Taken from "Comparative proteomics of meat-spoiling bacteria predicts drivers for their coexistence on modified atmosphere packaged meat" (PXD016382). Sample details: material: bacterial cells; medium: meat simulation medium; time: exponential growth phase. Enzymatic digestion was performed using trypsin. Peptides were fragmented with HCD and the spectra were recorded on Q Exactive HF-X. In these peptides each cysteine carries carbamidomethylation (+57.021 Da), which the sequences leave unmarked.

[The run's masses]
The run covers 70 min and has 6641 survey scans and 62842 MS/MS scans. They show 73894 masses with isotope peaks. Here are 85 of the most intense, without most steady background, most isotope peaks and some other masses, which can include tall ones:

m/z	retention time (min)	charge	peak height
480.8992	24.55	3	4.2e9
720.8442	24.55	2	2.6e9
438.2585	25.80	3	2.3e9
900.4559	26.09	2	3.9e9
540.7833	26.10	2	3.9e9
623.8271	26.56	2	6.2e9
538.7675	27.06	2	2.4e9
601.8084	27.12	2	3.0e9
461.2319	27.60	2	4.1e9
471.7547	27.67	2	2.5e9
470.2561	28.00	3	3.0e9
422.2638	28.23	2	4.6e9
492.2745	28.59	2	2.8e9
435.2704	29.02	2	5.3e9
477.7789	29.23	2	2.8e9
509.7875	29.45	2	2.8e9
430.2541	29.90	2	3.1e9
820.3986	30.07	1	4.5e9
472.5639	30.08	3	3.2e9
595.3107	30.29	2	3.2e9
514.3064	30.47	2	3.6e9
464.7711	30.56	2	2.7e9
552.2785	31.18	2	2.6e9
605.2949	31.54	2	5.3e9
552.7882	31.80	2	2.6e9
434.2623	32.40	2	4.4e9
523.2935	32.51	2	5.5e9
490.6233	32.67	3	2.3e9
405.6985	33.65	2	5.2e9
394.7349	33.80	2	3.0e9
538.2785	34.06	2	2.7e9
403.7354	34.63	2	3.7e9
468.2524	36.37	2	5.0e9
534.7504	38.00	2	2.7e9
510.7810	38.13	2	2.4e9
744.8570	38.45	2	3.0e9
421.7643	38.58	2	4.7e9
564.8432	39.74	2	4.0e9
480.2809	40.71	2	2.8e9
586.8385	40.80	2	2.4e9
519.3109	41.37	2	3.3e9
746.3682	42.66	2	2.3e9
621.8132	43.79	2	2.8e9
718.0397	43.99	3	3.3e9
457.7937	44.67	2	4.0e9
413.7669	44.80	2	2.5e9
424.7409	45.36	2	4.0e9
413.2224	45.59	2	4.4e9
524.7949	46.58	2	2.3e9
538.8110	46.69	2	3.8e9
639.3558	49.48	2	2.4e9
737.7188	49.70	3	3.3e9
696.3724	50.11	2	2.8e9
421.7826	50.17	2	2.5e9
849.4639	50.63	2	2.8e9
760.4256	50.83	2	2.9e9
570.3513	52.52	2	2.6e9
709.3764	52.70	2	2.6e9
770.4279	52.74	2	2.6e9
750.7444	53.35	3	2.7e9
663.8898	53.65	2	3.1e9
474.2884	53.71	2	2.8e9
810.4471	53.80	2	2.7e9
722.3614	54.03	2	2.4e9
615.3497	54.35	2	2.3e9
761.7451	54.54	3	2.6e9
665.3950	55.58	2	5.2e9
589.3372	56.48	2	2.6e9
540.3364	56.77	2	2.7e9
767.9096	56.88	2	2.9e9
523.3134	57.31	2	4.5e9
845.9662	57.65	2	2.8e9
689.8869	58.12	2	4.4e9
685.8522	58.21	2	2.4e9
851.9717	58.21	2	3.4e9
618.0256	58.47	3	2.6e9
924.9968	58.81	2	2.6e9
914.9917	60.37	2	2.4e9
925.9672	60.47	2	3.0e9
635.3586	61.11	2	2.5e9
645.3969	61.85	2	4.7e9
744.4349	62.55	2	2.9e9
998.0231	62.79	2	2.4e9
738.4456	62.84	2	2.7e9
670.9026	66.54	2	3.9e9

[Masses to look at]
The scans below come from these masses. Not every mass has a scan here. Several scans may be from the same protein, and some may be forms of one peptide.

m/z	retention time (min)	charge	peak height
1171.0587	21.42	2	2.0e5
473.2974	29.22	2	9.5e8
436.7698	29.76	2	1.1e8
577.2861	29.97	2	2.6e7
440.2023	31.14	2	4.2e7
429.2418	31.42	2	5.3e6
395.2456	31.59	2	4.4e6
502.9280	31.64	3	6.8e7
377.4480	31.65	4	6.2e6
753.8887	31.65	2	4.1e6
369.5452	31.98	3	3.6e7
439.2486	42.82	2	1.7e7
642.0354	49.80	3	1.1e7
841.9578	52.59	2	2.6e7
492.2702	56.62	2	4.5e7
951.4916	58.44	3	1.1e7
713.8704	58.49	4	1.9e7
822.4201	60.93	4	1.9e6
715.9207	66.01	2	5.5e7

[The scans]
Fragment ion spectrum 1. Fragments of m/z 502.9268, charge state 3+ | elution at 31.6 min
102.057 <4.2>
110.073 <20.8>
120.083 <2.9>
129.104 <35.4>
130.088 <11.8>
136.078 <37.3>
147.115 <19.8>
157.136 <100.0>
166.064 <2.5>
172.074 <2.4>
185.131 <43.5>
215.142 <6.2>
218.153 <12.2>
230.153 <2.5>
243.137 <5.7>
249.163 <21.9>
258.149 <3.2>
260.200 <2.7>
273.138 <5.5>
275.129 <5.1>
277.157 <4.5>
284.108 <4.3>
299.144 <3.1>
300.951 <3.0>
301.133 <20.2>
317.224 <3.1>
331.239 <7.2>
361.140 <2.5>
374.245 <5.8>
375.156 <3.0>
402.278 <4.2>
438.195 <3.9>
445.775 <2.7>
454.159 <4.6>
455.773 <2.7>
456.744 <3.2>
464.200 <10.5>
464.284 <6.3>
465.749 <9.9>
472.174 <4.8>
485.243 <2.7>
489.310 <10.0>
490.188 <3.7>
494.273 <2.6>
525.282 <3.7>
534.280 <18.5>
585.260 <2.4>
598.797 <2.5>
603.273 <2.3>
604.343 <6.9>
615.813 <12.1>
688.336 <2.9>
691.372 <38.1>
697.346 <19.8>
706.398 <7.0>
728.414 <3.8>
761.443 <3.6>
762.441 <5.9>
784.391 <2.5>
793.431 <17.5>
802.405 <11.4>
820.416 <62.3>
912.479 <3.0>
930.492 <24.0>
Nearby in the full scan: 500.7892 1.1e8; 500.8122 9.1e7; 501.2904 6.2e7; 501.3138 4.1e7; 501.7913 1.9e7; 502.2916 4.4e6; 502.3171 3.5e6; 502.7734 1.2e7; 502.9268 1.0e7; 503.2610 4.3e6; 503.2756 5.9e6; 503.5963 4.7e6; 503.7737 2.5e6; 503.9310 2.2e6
Marked peaks:
| m/z | ion |
|---|---|
| 110.073 | imm H |
| 120.083 | imm F |
| 129.104 | y1-H2O |
| 130.088 | y1-NH3 |
| 136.078 | imm Y |
| 147.115 | y1 |
| 249.163 | a2 |
| 260.200 | y2 |
| 277.157 | b2 |
| 317.224 | y3 |
| 374.245 | y4 |
| 438.195 | internal YHH |
| 456.744 | y9-H2O^2+ |
| 464.200 | internal YYH |
| 465.749 | y9^2+ |
| 534.280 | y10^2+ |
| 615.813 | y11^2+ |
| 688.336 | y12-H2O^2+ |
| 697.346 | y12^2+ |
| 706.398 | y7 |
| 793.431 | y8 |
| 912.479 | y9-H2O |
| 930.492 | y9 |
Proposed sequence: IYYHHSGFQGGLK
Chance of being right: 99%
Competing matches: n/a

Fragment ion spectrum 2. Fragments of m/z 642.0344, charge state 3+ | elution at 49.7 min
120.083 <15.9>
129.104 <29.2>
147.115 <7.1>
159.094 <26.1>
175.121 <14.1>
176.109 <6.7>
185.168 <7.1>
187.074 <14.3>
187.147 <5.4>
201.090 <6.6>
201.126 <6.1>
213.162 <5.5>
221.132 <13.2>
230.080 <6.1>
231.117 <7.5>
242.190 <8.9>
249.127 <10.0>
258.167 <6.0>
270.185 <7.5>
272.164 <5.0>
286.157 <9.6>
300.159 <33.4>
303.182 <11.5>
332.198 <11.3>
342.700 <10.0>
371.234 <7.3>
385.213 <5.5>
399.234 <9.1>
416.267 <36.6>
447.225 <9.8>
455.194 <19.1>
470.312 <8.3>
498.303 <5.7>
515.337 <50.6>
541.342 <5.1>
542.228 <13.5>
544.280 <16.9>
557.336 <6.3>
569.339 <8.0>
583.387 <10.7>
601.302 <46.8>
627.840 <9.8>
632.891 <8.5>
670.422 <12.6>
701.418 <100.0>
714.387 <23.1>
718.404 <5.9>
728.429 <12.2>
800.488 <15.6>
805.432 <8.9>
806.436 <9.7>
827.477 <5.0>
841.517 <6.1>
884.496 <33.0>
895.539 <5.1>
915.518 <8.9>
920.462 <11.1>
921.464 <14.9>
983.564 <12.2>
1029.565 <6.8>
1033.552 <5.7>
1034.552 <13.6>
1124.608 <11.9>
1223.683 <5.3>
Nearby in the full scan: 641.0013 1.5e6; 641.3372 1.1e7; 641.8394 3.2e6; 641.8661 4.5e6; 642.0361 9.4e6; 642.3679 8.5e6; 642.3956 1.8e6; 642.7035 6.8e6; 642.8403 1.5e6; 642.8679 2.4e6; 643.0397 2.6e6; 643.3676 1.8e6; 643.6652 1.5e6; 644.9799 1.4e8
Marked peaks:
| m/z | ion |
|---|---|
| 159.094 | imm W |
| 175.121 | y1 |
| 185.168 | internal VL-CO |
| 201.126 | internal LS |
| 213.162 | internal VL |
| 230.080 | internal ND |
| 242.190 | b2 |
| 286.157 | y2-NH3 |
| 303.182 | y2 |
| 342.700 | y5-NH3^2+ |
| 371.234 | b3 |
| 416.267 | y3 |
| 455.194 | internal PGAND |
| 515.337 | y4 |
| 583.387 | b5 |
| 627.840 | y11^2+ |
| 670.422 | b6 |
| 701.418 | y5 |
| 800.488 | y6 |
| 895.539 | b9 |
| 915.518 | y7 |
| 1029.565 | y8 |
| 1124.608 | b11 |
| 1223.683 | b12 |
Proposed sequence: IKEVLSPGANDVWVIQR
Chance of being right: 99%
Competing matches: n/a

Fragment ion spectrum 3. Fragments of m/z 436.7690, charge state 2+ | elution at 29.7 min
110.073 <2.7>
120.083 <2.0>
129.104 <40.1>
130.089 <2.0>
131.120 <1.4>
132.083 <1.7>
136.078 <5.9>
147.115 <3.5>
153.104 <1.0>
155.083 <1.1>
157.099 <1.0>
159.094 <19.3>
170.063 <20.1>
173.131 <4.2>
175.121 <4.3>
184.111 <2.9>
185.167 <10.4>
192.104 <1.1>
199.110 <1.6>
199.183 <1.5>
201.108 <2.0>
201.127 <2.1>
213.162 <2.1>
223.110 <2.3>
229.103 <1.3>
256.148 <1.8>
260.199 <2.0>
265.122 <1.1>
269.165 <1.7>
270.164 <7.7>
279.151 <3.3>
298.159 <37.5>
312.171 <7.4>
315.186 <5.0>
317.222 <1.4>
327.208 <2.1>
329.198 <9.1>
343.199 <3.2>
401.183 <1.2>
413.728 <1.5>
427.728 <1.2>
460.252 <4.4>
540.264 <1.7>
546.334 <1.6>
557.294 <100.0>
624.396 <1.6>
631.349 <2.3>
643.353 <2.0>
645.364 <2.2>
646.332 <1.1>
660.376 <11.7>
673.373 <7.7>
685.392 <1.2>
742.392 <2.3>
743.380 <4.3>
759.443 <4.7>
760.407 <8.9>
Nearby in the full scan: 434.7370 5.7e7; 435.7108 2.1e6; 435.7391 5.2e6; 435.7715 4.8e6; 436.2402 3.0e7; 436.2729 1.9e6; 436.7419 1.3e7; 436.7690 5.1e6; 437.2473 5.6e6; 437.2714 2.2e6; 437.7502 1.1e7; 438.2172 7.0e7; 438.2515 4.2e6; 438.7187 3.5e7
Marked peaks:
| m/z | ion |
|---|---|
| 129.104 | y1-H2O |
| 130.089 | y1-NH3 |
| 147.115 | y1 |
| 185.167 | a2 |
| 213.162 | b2 |
| 260.199 | y2 |
| 317.222 | y3 |
| 327.208 | b3 |
| 546.334 | y5 |
| 643.353 | y6-NH3 |
| 660.376 | y6 |
| 759.443 | y7 |
Proposed sequence: IVNTQGLK
Chance of being right: 90%
Competing matches: n/a

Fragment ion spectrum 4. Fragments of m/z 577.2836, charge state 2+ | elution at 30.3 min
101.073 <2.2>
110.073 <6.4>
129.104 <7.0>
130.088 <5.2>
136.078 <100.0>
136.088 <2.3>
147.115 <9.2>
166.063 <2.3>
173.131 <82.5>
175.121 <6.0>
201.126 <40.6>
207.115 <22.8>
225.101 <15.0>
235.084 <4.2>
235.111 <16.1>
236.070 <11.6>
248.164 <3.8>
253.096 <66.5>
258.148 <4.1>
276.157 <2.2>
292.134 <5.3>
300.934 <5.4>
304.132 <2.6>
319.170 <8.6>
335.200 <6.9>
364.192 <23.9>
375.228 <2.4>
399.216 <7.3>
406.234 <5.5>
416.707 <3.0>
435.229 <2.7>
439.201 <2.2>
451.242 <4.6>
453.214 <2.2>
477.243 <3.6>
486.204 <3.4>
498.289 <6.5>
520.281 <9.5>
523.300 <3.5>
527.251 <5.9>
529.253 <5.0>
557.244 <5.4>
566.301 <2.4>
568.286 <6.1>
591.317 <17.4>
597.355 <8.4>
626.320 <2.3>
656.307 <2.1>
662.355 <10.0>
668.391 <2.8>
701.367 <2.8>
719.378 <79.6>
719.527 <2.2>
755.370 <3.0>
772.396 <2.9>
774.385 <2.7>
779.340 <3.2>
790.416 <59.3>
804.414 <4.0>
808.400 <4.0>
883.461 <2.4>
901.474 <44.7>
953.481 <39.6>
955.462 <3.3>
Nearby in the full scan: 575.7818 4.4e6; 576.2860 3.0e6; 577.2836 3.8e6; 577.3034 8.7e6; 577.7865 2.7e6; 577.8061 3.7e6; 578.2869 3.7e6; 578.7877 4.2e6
Marked peaks:
| m/z | ion |
|---|---|
| 110.073 | imm H |
| 129.104 | y1-H2O |
| 130.088 | y1-NH3 |
| 147.115 | y1 |
| 225.101 | a2 |
| 235.084 | b2-H2O |
| 253.096 | b2 |
| 258.148 | y2-H2O |
| 276.157 | y2 |
| 375.228 | y3 |
| 451.242 | y8^2+ |
| 527.251 | internal PSIND |
| 568.286 | precursor-H2O^2+ |
| 626.320 | internal PSINDV |
| 779.340 | b7 |
| 804.414 | y7 |
| 883.461 | y8-H2O |
| 901.474 | y8 |
Proposed sequence: DHPSINDVEK
Chance of being right: 99%
Competing matches: n/a
Likely interfering peptide: SLYAGAANASTK (2+), giving b2 201.126, y2 248.164, b3 364.192, y4 406.234, b4 435.229, y5 520.281, y6 591.317, y7 662.355, y8 719.378, y9 790.416, y10 953.481

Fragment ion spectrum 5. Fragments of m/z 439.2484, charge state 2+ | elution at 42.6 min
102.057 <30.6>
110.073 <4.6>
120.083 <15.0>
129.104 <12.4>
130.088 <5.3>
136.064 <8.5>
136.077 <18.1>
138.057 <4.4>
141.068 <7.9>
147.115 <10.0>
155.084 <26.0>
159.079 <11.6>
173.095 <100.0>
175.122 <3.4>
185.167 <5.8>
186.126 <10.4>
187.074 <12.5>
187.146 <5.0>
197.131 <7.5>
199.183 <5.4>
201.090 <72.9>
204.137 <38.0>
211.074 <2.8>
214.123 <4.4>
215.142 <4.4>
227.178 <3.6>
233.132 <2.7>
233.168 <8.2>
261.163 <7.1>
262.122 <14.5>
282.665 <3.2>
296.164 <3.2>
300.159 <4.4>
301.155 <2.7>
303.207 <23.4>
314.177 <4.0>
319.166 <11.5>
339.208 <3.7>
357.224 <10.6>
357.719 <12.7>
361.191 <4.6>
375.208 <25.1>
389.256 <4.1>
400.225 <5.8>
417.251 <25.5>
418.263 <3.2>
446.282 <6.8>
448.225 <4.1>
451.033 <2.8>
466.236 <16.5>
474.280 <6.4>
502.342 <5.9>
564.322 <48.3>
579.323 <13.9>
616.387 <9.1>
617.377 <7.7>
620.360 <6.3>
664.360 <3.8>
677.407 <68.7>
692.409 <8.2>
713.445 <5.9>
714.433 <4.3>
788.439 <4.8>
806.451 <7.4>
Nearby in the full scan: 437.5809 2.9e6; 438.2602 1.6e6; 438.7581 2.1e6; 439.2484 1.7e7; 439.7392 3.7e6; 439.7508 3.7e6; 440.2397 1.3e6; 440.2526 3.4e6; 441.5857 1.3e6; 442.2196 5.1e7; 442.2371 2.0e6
Marked peaks:
| m/z | ion |
|---|---|
| 102.057 | imm E |
| 120.083 | imm F |
| 129.104 | y1-H2O |
| 130.088 | y1-NH3 |
| 147.115 | y1 |
| 173.095 | a2 |
| 186.126 | y2-H2O |
| 201.090 | b2 |
| 204.137 | y2 |
| 214.123 | internal NV |
| 233.168 | internal LF-CO |
| 261.163 | internal LF |
| 262.122 | internal FN |
| 282.665 | y5^2+ |
| 296.164 | b3-H2O |
| 303.207 | y3 |
| 314.177 | b3 |
| 339.208 | y6^2+ |
| 361.191 | internal FNV |
| 375.208 | internal LFN |
| 400.225 | y4-NH3 |
| 417.251 | y4 |
| 474.280 | internal LFNV |
| 564.322 | y5 |
| 677.407 | y6 |
| 788.439 | y7-H2O |
| 806.451 | y7 |
Proposed sequence: AELFNVGK
Chance of being right: 99%
Competing matches: n/a
Likely interfering peptide: YPNLTIR (2+), giving y1 175.122, y3 389.256, y4 502.342, y5 616.387, y6 713.445

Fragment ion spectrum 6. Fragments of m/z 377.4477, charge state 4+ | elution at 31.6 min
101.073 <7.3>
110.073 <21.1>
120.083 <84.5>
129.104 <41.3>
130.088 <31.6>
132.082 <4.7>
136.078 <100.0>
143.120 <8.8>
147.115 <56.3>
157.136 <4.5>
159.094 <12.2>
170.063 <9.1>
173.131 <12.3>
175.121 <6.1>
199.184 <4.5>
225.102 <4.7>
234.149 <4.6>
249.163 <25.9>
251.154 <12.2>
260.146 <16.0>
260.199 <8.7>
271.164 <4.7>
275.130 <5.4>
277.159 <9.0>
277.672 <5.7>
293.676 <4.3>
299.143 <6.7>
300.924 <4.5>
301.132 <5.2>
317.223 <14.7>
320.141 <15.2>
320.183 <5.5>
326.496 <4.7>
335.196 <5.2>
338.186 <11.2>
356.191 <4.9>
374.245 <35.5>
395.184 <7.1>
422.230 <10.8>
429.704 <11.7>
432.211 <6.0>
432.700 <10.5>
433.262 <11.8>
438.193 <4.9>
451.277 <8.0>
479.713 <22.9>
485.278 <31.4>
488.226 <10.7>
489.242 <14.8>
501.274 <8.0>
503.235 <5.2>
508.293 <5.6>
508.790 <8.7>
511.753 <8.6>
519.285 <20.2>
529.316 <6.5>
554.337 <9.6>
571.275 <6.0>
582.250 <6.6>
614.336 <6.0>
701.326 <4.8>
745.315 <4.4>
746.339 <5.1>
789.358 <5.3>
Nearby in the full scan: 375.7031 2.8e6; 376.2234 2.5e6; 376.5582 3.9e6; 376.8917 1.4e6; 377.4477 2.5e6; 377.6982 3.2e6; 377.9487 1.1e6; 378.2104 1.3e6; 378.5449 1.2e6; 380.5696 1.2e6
The same neutral mass as scan 1, in a different charge state and at about the same time. Recurring here: that scan's b2, y1, y2, y3 and y4.
Marked peaks:
| m/z | ion |
|---|---|
| 101.073 | imm Q |
| 110.073 | imm H |
| 120.083 | imm F |
| 129.104 | y1-H2O |
| 130.088 | y1-NH3 |
| 136.078 | imm Y |
| 147.115 | y1 |
| 225.102 | internal HS |
| 249.163 | a2 |
| 260.199 | y2 |
| 275.130 | internal HH |
| 277.159 | b2 |
| 301.132 | internal YH |
| 317.223 | y3 |
| 374.245 | y4 |
| 429.704 | b7^2+ |
| 438.193 | internal YHH |
| 485.278 | y5-NH3 |
| 503.235 | b8^2+ |
Proposed sequence: IYYHHSGFQGGLK
Chance of being right: 99%
Competing matches: n/a

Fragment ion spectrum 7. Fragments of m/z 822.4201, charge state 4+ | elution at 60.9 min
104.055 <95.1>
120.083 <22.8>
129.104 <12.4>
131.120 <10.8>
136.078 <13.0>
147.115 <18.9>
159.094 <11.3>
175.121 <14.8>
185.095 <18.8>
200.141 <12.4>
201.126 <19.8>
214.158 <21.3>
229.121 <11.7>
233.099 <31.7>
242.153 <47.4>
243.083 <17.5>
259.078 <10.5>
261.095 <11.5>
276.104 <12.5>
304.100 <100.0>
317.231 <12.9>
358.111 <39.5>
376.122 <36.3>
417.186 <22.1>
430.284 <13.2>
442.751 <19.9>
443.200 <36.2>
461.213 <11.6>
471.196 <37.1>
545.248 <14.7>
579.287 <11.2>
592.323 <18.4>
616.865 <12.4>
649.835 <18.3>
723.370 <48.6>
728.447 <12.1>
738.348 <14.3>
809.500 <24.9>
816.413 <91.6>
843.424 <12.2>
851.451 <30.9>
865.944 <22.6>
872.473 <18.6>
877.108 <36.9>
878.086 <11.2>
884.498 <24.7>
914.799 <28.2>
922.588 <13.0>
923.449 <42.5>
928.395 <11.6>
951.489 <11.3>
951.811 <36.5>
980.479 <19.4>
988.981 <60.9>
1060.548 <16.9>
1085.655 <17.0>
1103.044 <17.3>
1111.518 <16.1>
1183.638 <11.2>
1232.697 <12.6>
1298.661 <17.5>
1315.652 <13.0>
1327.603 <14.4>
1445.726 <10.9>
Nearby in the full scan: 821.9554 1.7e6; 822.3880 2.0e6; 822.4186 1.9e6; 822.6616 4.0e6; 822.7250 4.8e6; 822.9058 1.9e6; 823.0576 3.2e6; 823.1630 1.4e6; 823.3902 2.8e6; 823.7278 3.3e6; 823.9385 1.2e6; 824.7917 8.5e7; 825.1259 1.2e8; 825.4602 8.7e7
Marked peaks:
| m/z | ion |
|---|---|
| 104.055 | imm M |
| 120.083 | imm F |
| 129.104 | y1-H2O |
| 136.078 | imm Y |
| 147.115 | y1 |
| 276.104 | a3 |
| 304.100 | b3 |
| 417.186 | b4 |
| 545.248 | b5 |
| 616.865 | y10^2+ |
| 809.500 | y7 |
| 843.424 | y21^3+ |
| 851.451 | y14^2+ |
| 877.108 | y22^3+ |
| 914.799 | y23^3+ |
| 922.588 | y8 |
| 1085.655 | y9 |
Proposed sequence: DGMLQITSDQMHDLPENEFYLHEIIGLK
Chance of being right: 90%
Competing matches: n/a

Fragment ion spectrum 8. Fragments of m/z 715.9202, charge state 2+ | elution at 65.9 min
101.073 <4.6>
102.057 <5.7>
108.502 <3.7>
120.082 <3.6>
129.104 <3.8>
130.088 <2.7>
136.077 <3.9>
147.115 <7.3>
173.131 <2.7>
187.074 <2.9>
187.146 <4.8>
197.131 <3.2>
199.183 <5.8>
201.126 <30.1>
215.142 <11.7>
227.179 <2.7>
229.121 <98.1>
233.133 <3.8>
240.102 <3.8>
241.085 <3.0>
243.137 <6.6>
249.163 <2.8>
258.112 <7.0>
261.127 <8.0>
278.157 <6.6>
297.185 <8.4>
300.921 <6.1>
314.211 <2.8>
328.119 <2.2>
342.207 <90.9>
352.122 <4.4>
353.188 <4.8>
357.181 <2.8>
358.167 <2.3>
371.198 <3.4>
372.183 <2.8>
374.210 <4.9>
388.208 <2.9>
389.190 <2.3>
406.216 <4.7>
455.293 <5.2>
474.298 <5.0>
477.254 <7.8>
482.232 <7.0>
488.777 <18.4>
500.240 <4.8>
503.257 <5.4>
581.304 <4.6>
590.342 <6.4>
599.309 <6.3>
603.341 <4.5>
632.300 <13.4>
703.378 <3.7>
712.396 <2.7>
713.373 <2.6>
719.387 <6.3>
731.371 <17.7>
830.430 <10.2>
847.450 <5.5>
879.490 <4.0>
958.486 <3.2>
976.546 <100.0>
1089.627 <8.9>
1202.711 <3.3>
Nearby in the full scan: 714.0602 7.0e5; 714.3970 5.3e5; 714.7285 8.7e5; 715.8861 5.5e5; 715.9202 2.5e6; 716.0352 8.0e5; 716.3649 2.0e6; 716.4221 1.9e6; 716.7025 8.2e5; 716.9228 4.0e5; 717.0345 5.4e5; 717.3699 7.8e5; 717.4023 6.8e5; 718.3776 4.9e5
Marked peaks:
| m/z | ion |
|---|---|
| 102.057 | imm E |
| 129.104 | y1-H2O |
| 130.088 | y1-NH3 |
| 136.077 | imm Y |
| 147.115 | y1 |
| 199.183 | internal LL-CO |
| 201.126 | a2 |
| 227.179 | internal LL |
| 229.121 | b2 |
| 233.133 | internal PY-CO |
| 261.127 | internal PY |
| 314.211 | a3 |
| 342.207 | b3 |
| 358.167 | internal EEV |
| 372.183 | internal IEE |
| 374.210 | internal IPY |
| 455.293 | b4 |
| 474.298 | y4 |
| 488.777 | y8^2+ |
| 503.257 | internal PYIE |
| 603.341 | y5 |
| 632.300 | internal PYIEE |
| 731.371 | internal PYIEEV |
| 879.490 | y7 |
| 976.546 | y8 |
| 1089.627 | y9 |
| 1202.711 | y10 |
Proposed sequence: DLLIPYIEEVVK
Chance of being right: 99%
Competing matches: n/a
Likely interfering peptide: EIQEVIEESLEQELAQMK (3+), giving b2 243.137, y2 278.157, b3 371.198, y3 406.216, y4 477.254, b4 500.240, y5 590.342, b5 599.309, b6 712.396, y6 719.387, y7 847.450

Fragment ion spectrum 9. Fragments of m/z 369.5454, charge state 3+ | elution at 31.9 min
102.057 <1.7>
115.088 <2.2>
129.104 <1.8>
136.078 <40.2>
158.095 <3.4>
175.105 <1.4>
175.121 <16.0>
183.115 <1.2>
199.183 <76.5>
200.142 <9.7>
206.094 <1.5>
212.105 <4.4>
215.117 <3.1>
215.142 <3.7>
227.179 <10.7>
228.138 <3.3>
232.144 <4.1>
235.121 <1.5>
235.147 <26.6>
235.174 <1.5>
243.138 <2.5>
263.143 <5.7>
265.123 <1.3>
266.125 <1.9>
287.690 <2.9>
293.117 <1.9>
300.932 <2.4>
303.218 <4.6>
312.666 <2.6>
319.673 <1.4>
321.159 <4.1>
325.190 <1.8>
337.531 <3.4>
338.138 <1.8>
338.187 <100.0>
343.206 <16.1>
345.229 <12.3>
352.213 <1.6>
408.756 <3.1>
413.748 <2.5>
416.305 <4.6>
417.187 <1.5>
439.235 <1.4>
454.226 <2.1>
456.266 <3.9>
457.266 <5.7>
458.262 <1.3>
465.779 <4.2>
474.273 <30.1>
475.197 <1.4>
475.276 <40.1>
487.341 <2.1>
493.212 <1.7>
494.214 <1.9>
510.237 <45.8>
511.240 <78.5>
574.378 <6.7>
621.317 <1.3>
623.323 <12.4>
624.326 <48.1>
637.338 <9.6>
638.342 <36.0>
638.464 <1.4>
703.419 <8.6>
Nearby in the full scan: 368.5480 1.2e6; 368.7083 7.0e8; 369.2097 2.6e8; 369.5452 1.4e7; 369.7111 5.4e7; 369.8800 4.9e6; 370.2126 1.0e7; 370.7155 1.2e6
Marked peaks: none
Proposed sequence: unassigned

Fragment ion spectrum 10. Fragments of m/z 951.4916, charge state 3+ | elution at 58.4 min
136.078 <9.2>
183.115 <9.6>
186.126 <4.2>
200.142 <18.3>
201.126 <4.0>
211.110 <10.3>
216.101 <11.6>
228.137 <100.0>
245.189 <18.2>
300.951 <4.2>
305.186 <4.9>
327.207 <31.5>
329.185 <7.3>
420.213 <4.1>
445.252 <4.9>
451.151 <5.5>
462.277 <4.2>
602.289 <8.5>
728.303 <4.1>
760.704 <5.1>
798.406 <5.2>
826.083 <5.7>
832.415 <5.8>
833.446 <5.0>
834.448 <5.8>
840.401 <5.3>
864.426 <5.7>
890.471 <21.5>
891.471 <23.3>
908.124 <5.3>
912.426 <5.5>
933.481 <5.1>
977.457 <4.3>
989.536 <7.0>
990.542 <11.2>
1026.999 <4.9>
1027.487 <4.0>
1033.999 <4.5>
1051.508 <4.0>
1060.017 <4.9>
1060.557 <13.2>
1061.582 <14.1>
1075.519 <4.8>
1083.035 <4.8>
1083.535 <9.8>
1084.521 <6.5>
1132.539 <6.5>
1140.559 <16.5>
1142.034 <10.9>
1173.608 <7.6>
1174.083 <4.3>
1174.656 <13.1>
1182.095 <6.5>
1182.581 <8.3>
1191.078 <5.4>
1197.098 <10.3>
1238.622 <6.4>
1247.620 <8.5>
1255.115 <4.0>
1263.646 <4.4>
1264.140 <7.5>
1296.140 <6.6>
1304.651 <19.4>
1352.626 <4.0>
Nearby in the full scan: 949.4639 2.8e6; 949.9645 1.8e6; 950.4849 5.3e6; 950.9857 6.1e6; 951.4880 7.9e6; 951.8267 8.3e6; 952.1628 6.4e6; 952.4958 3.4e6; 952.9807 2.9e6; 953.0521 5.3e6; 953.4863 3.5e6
Marked peaks:
| m/z | ion |
|---|---|
| 136.078 | imm Y |
| 200.142 | a2 |
| 211.110 | b2-NH3 |
| 216.101 | internal TN |
| 228.137 | b2 |
| 245.189 | y2 |
| 327.207 | b3 |
| 329.185 | internal ITN |
| 602.289 | internal PEFLD |
| 1060.557 | y9-NH3 |
| 1083.035 | b19^2+ |
| 1083.535 | b19^2+ 13C |
| 1140.559 | b20^2+ |
| 1174.656 | y10 |
| 1182.095 | y21^2+ |
| 1197.098 | b21^2+ |
| 1238.622 | b22-H2O^2+ |
| 1247.620 | b22^2+ |
| 1255.115 | y22-NH3^2+ |
| 1263.646 | y22^2+ |
| 1264.140 | y22^2+ 13C |
| 1296.140 | b23-NH3^2+ |
| 1304.651 | b23^2+ |
Proposed sequence: LNVYGGSEHEHQAQKPEFLDITNLI
Chance of being right: 90%
Competing matches: n/a
Likely interfering peptide: DGYDYLLAVGGGSVIDGTK (2+), giving y3 305.186, y4 420.213, b4 451.151, y9 833.446, y10 890.471, y11 989.536

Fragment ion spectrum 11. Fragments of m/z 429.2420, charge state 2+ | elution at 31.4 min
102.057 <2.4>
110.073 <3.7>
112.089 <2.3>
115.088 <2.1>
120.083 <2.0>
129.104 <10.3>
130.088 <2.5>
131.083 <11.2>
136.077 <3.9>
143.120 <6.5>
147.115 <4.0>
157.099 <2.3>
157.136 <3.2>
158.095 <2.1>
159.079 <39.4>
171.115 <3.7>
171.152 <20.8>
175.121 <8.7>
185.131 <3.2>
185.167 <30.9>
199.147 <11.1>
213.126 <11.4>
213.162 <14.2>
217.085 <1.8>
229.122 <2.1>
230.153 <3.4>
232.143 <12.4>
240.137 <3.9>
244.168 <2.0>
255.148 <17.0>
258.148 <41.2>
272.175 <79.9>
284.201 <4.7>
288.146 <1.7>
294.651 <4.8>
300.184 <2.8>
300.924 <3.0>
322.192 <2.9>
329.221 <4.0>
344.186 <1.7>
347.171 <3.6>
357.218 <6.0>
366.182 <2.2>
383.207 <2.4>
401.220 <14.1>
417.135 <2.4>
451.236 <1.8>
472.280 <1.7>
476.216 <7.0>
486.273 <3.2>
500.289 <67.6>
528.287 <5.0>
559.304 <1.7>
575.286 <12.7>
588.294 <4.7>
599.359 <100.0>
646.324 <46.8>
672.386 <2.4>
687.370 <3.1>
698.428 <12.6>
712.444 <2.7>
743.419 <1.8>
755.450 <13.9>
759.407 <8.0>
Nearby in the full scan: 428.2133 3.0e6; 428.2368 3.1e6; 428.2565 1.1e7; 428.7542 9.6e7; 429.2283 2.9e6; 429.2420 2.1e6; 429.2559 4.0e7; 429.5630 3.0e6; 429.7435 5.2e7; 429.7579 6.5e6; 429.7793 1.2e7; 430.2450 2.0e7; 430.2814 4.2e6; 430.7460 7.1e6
Marked peaks:
| m/z | ion |
|---|---|
| 102.057 | imm E |
| 110.073 | imm H |
| 112.089 | imm R-NH3 |
| 120.083 | imm F |
| 143.120 | a2 |
| 158.095 | y1-NH3 |
| 171.115 | b2 |
| 175.121 | y1 |
| 294.651 | y4^2+ |
| 322.192 | y2 |
| 344.186 | y5^2+ |
| 451.236 | y3 |
| 588.294 | y4 |
| 687.370 | y5 |
Proposed sequence: GIVHEFR
Chance of being right: 90%
Competing matches: n/a
Likely interfering peptide: TGVVVEPR (2+), giving b2 159.079, b3 258.148, y2 272.175, b4 357.218, y3 401.220, y4 500.289, y5 599.359, y6 698.428, y7 755.450

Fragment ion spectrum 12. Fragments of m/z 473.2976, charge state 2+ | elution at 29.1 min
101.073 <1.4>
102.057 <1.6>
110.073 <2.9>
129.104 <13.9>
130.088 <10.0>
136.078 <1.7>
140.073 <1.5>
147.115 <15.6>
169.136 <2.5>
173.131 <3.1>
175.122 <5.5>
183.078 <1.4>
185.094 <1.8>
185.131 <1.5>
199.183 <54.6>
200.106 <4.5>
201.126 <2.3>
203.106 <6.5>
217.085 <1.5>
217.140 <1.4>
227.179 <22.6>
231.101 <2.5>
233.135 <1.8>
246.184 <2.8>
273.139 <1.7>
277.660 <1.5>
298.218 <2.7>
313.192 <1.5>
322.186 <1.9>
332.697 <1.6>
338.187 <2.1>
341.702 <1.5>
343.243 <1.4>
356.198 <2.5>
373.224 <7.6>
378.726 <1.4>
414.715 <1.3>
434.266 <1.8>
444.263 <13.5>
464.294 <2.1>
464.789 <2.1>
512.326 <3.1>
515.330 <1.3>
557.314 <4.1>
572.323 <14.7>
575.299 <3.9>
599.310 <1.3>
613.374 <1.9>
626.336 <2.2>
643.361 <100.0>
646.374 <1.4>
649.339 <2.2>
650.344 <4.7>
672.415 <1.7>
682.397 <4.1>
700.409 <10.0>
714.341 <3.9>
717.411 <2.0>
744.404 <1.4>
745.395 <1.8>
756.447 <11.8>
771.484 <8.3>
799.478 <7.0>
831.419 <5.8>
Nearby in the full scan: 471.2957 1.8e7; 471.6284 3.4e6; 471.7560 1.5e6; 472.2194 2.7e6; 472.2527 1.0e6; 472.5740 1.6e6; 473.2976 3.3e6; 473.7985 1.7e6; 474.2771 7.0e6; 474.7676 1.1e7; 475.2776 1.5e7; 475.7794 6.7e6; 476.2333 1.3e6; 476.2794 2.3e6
Marked peaks: none
Proposed sequence: no reliable match

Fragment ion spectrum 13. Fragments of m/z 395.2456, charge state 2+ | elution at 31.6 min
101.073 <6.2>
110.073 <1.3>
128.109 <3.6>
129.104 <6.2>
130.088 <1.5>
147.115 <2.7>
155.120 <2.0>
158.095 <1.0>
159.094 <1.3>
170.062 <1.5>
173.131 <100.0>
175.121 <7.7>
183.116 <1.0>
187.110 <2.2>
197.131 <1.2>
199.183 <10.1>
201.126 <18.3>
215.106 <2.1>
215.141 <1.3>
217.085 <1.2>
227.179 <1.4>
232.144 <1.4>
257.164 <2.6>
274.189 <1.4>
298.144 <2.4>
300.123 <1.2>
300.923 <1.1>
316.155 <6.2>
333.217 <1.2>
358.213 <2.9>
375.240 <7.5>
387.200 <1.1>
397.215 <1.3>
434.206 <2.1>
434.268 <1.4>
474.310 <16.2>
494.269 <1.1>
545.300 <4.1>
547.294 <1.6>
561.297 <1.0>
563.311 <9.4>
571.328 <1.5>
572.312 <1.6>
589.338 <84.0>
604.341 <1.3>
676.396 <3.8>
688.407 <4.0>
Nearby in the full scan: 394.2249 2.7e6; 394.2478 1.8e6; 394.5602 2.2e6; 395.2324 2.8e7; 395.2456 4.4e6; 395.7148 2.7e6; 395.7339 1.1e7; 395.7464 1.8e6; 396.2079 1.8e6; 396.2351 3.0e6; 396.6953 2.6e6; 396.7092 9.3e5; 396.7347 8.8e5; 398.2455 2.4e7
Marked peaks:
| m/z | ion |
|---|---|
| 129.104 | y1-H2O |
| 130.088 | y1-NH3 |
| 147.115 | y1 |
| 199.183 | a2 |
| 227.179 | b2 |
| 333.217 | y3 |
| 434.268 | y4 |
| 545.300 | y5-H2O |
| 563.311 | y5 |
| 676.396 | y6 |
Proposed sequence: LIETSVK
Chance of being right: 90%
Competing matches: n/a
Likely interfering peptide: TVDVTVR (2+), giving y1 175.121, b2 201.126, y2 274.189, b3 316.155, y3 375.240, y4 474.310, y5 589.338, y6 688.407

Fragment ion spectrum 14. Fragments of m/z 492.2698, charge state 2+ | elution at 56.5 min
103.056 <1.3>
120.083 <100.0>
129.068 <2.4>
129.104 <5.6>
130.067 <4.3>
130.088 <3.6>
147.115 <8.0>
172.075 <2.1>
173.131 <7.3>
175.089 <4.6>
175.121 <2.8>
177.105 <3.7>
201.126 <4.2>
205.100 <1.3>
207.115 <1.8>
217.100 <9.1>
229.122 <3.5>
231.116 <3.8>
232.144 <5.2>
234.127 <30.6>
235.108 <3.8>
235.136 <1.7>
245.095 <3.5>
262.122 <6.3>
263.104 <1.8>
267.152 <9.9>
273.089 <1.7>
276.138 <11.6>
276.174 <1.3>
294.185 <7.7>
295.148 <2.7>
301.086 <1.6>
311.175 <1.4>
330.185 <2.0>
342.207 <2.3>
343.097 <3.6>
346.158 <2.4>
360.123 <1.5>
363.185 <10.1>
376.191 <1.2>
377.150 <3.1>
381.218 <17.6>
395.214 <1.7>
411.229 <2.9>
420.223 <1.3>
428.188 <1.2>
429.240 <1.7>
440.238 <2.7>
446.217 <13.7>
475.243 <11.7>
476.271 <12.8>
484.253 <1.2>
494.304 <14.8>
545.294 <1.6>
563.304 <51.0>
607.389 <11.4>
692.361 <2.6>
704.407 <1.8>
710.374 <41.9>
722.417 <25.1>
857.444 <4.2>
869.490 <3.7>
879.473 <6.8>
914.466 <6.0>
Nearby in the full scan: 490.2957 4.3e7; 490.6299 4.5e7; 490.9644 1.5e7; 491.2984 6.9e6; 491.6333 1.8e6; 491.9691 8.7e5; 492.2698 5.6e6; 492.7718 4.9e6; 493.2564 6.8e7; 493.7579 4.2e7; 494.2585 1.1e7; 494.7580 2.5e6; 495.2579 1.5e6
Marked peaks:
| m/z | ion |
|---|---|
| 120.083 | imm F |
| 129.104 | y1-H2O |
| 130.088 | y1-NH3 |
| 147.115 | y1 |
| 173.131 | internal LS-CO |
| 201.126 | internal LS |
| 229.122 | internal DI |
| 234.127 | a2 |
| 245.095 | b2-NH3 |
| 262.122 | b2 |
| 263.104 | internal FD |
| 276.174 | y2-H2O |
| 294.185 | y2 |
| 342.207 | internal DIL |
| 360.123 | b3-NH3 |
| 376.191 | internal FDI |
| 377.150 | b3 |
| 381.218 | y3 |
| 429.240 | internal DILS |
| 494.304 | y4 |
| 607.389 | y5 |
| 704.407 | y6-H2O |
| 722.417 | y6 |
| 869.490 | y7 |
Proposed sequence: NFDILSFK
Chance of being right: 99%
Competing matches: n/a
Likely interfering peptide: AGFFSLMGR (2+), giving b2 129.068, y1 175.121, y2 232.144, b3 276.138, y3 363.185, y4 476.271, y5 563.304, y6 710.374, y7 857.444, y8 914.466

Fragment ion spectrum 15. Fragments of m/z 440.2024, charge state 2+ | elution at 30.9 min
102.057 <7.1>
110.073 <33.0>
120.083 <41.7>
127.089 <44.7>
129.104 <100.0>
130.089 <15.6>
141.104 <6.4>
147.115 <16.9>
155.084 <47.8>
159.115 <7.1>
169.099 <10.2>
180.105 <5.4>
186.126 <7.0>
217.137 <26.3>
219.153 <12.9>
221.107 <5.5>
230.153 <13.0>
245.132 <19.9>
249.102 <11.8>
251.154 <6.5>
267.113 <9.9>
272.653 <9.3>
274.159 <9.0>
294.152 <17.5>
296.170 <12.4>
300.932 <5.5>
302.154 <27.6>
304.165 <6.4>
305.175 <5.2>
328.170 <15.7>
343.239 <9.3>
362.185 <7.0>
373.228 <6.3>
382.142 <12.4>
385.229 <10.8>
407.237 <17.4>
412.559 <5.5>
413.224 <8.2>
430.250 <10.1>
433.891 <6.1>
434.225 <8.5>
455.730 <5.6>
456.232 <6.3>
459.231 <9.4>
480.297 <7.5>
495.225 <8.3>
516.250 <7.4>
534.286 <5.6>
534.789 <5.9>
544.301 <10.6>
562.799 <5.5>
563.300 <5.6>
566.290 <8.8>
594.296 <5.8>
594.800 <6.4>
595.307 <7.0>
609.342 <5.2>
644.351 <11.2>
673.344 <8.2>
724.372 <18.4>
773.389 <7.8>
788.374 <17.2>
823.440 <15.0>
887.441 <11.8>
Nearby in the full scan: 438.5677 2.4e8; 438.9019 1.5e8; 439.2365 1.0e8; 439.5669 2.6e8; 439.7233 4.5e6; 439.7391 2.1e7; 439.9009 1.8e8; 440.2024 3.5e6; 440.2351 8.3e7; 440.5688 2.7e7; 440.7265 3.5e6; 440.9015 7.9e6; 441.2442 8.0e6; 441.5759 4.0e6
Marked peaks:
| m/z | ion |
|---|---|
| 120.083 | imm F |
| 304.165 | y2 |
| 516.250 | y4 |
Proposed sequence: TDFPDER
Chance of being right: 85%
Competing matches: anything else (15%)

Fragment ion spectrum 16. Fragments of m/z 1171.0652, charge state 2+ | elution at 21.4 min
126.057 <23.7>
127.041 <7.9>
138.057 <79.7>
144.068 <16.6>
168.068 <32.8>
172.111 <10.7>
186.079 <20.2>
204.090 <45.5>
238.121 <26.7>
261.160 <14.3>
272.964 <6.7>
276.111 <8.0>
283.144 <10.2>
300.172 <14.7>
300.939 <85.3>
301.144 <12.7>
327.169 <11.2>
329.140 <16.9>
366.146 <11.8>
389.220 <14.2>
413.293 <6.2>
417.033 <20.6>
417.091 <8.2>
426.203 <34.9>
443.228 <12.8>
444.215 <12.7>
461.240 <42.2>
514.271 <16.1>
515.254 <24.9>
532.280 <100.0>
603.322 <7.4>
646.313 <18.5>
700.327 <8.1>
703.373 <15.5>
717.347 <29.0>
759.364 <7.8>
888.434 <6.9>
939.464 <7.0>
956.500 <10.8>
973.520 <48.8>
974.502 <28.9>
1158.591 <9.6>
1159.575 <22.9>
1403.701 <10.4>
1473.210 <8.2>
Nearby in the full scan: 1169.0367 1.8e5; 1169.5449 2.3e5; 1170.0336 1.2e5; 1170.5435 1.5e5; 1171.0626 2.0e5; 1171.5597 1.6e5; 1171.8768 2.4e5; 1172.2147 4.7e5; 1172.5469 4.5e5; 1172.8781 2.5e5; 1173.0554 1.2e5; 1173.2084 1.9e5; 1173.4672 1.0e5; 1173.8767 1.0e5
Marked peaks: none
Proposed sequence: not identified

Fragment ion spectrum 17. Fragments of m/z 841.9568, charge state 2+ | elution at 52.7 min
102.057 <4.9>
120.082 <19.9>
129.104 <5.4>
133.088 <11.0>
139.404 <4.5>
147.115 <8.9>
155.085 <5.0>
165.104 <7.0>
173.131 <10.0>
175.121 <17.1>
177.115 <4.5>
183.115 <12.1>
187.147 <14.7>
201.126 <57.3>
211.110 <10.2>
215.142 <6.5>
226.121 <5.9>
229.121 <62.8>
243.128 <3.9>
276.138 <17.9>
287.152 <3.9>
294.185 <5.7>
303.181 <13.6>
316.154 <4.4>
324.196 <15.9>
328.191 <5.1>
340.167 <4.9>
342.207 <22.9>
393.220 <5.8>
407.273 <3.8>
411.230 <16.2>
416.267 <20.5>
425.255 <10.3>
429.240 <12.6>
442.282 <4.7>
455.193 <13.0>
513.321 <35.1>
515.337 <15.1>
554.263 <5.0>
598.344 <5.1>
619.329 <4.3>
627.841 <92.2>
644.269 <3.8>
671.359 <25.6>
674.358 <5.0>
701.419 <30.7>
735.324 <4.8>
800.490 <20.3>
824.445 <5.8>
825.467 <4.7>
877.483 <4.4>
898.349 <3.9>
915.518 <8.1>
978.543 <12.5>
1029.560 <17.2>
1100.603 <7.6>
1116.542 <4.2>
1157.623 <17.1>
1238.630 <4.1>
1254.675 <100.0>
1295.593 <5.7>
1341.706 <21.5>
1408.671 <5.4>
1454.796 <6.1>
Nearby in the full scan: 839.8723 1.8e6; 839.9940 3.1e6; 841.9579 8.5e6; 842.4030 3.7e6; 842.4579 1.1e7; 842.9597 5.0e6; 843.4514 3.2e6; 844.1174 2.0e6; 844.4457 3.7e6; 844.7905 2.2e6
Relative to scan 2, this peptide measures about 241.18 Da lighter. The peaks in common include scan 2's y2, y3, y4, y5, y6, y7, y8 and y11^2+. Moved by the same mass: scan 2's b5 to 342.207 (b3 here), b6 to 429.240 (b4 here).
Marked peaks:
| m/z | ion |
|---|---|
| 102.057 | a1 |
| 155.085 | internal PG |
| 175.121 | y1 |
| 201.126 | a2 |
| 211.110 | b2-H2O |
| 226.121 | internal PGA |
| 229.121 | b2 |
| 303.181 | y2 |
| 324.196 | b3-H2O |
| 340.167 | internal PGAN |
| 342.207 | b3 |
| 411.230 | b4-H2O |
| 416.267 | y3 |
| 429.240 | b4 |
| 455.193 | internal PGAND |
| 515.337 | y4 |
| 554.263 | internal PGANDV |
| 619.329 | y11-NH3^2+ |
| 627.841 | y11^2+ |
| 671.359 | y12^2+ |
| 701.419 | y5 |
| 800.490 | y6 |
| 915.518 | y7 |
| 1029.560 | y8 |
| 1100.603 | y9 |
| 1157.623 | y10 |
| 1254.675 | y11 |
| 1341.706 | y12 |
| 1454.796 | y13 |
Proposed sequence: EVLSPGANDVWVIQR
Chance of being right: 99%
Competing matches: n/a

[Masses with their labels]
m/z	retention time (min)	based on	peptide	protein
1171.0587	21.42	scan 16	unlabelled	-
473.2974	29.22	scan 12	unlabelled	-
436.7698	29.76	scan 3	IVNTQGLK	rimM
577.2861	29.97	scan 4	DHPSINDVEK	rimM
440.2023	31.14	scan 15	TDFPDER	rimM
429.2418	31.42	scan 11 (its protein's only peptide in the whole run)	GIVHEFR	Probable peptidoglycan glycosyltransferase FtsW (A0AAW9JYC5) (rests on one peptide)
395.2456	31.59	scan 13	LIETSVK	rplM
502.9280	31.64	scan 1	IYYHHSGFQGGLK	rplM
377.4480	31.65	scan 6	IYYHHSGFQGGLK	rplM
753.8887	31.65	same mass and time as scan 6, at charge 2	IYYHHSGFQGGLK	rplM
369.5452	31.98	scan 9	unlabelled	-
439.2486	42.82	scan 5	AELFNVGK	rimM
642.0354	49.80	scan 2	IKEVLSPGANDVWVIQR	rimM
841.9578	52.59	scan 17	EVLSPGANDVWVIQR	rimM
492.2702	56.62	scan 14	NFDILSFK	rimM
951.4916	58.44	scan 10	LNVYGGSEHEHQAQKPEFLDITNLI	rplM
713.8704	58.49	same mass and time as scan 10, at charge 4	LNVYGGSEHEHQAQKPEFLDITNLI	rplM
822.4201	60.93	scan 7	DGMLQITSDQMHDLPENEFYLHEIIGLK	rimM
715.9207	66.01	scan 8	DLLIPYIEEVVK	rimM

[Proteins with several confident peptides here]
- Scans 1, 6, 10 and 13: 3 peptides of Large ribosomal subunit protein uL13 (rplM, A0AAW9JRP5). These scans cover residues 74-86, 101-107 and 123-147 of its 147 residues.
- Scans 2, 3, 4, 5, 7, 8, 14, 15 and 17: 9 peptides of Ribosome maturation factor RimM (rimM, A0AAW9K891). These scans cover residues 2-17, 26-32, 61-78, 81-108, 120-136 and 141-152 of its 171 residues.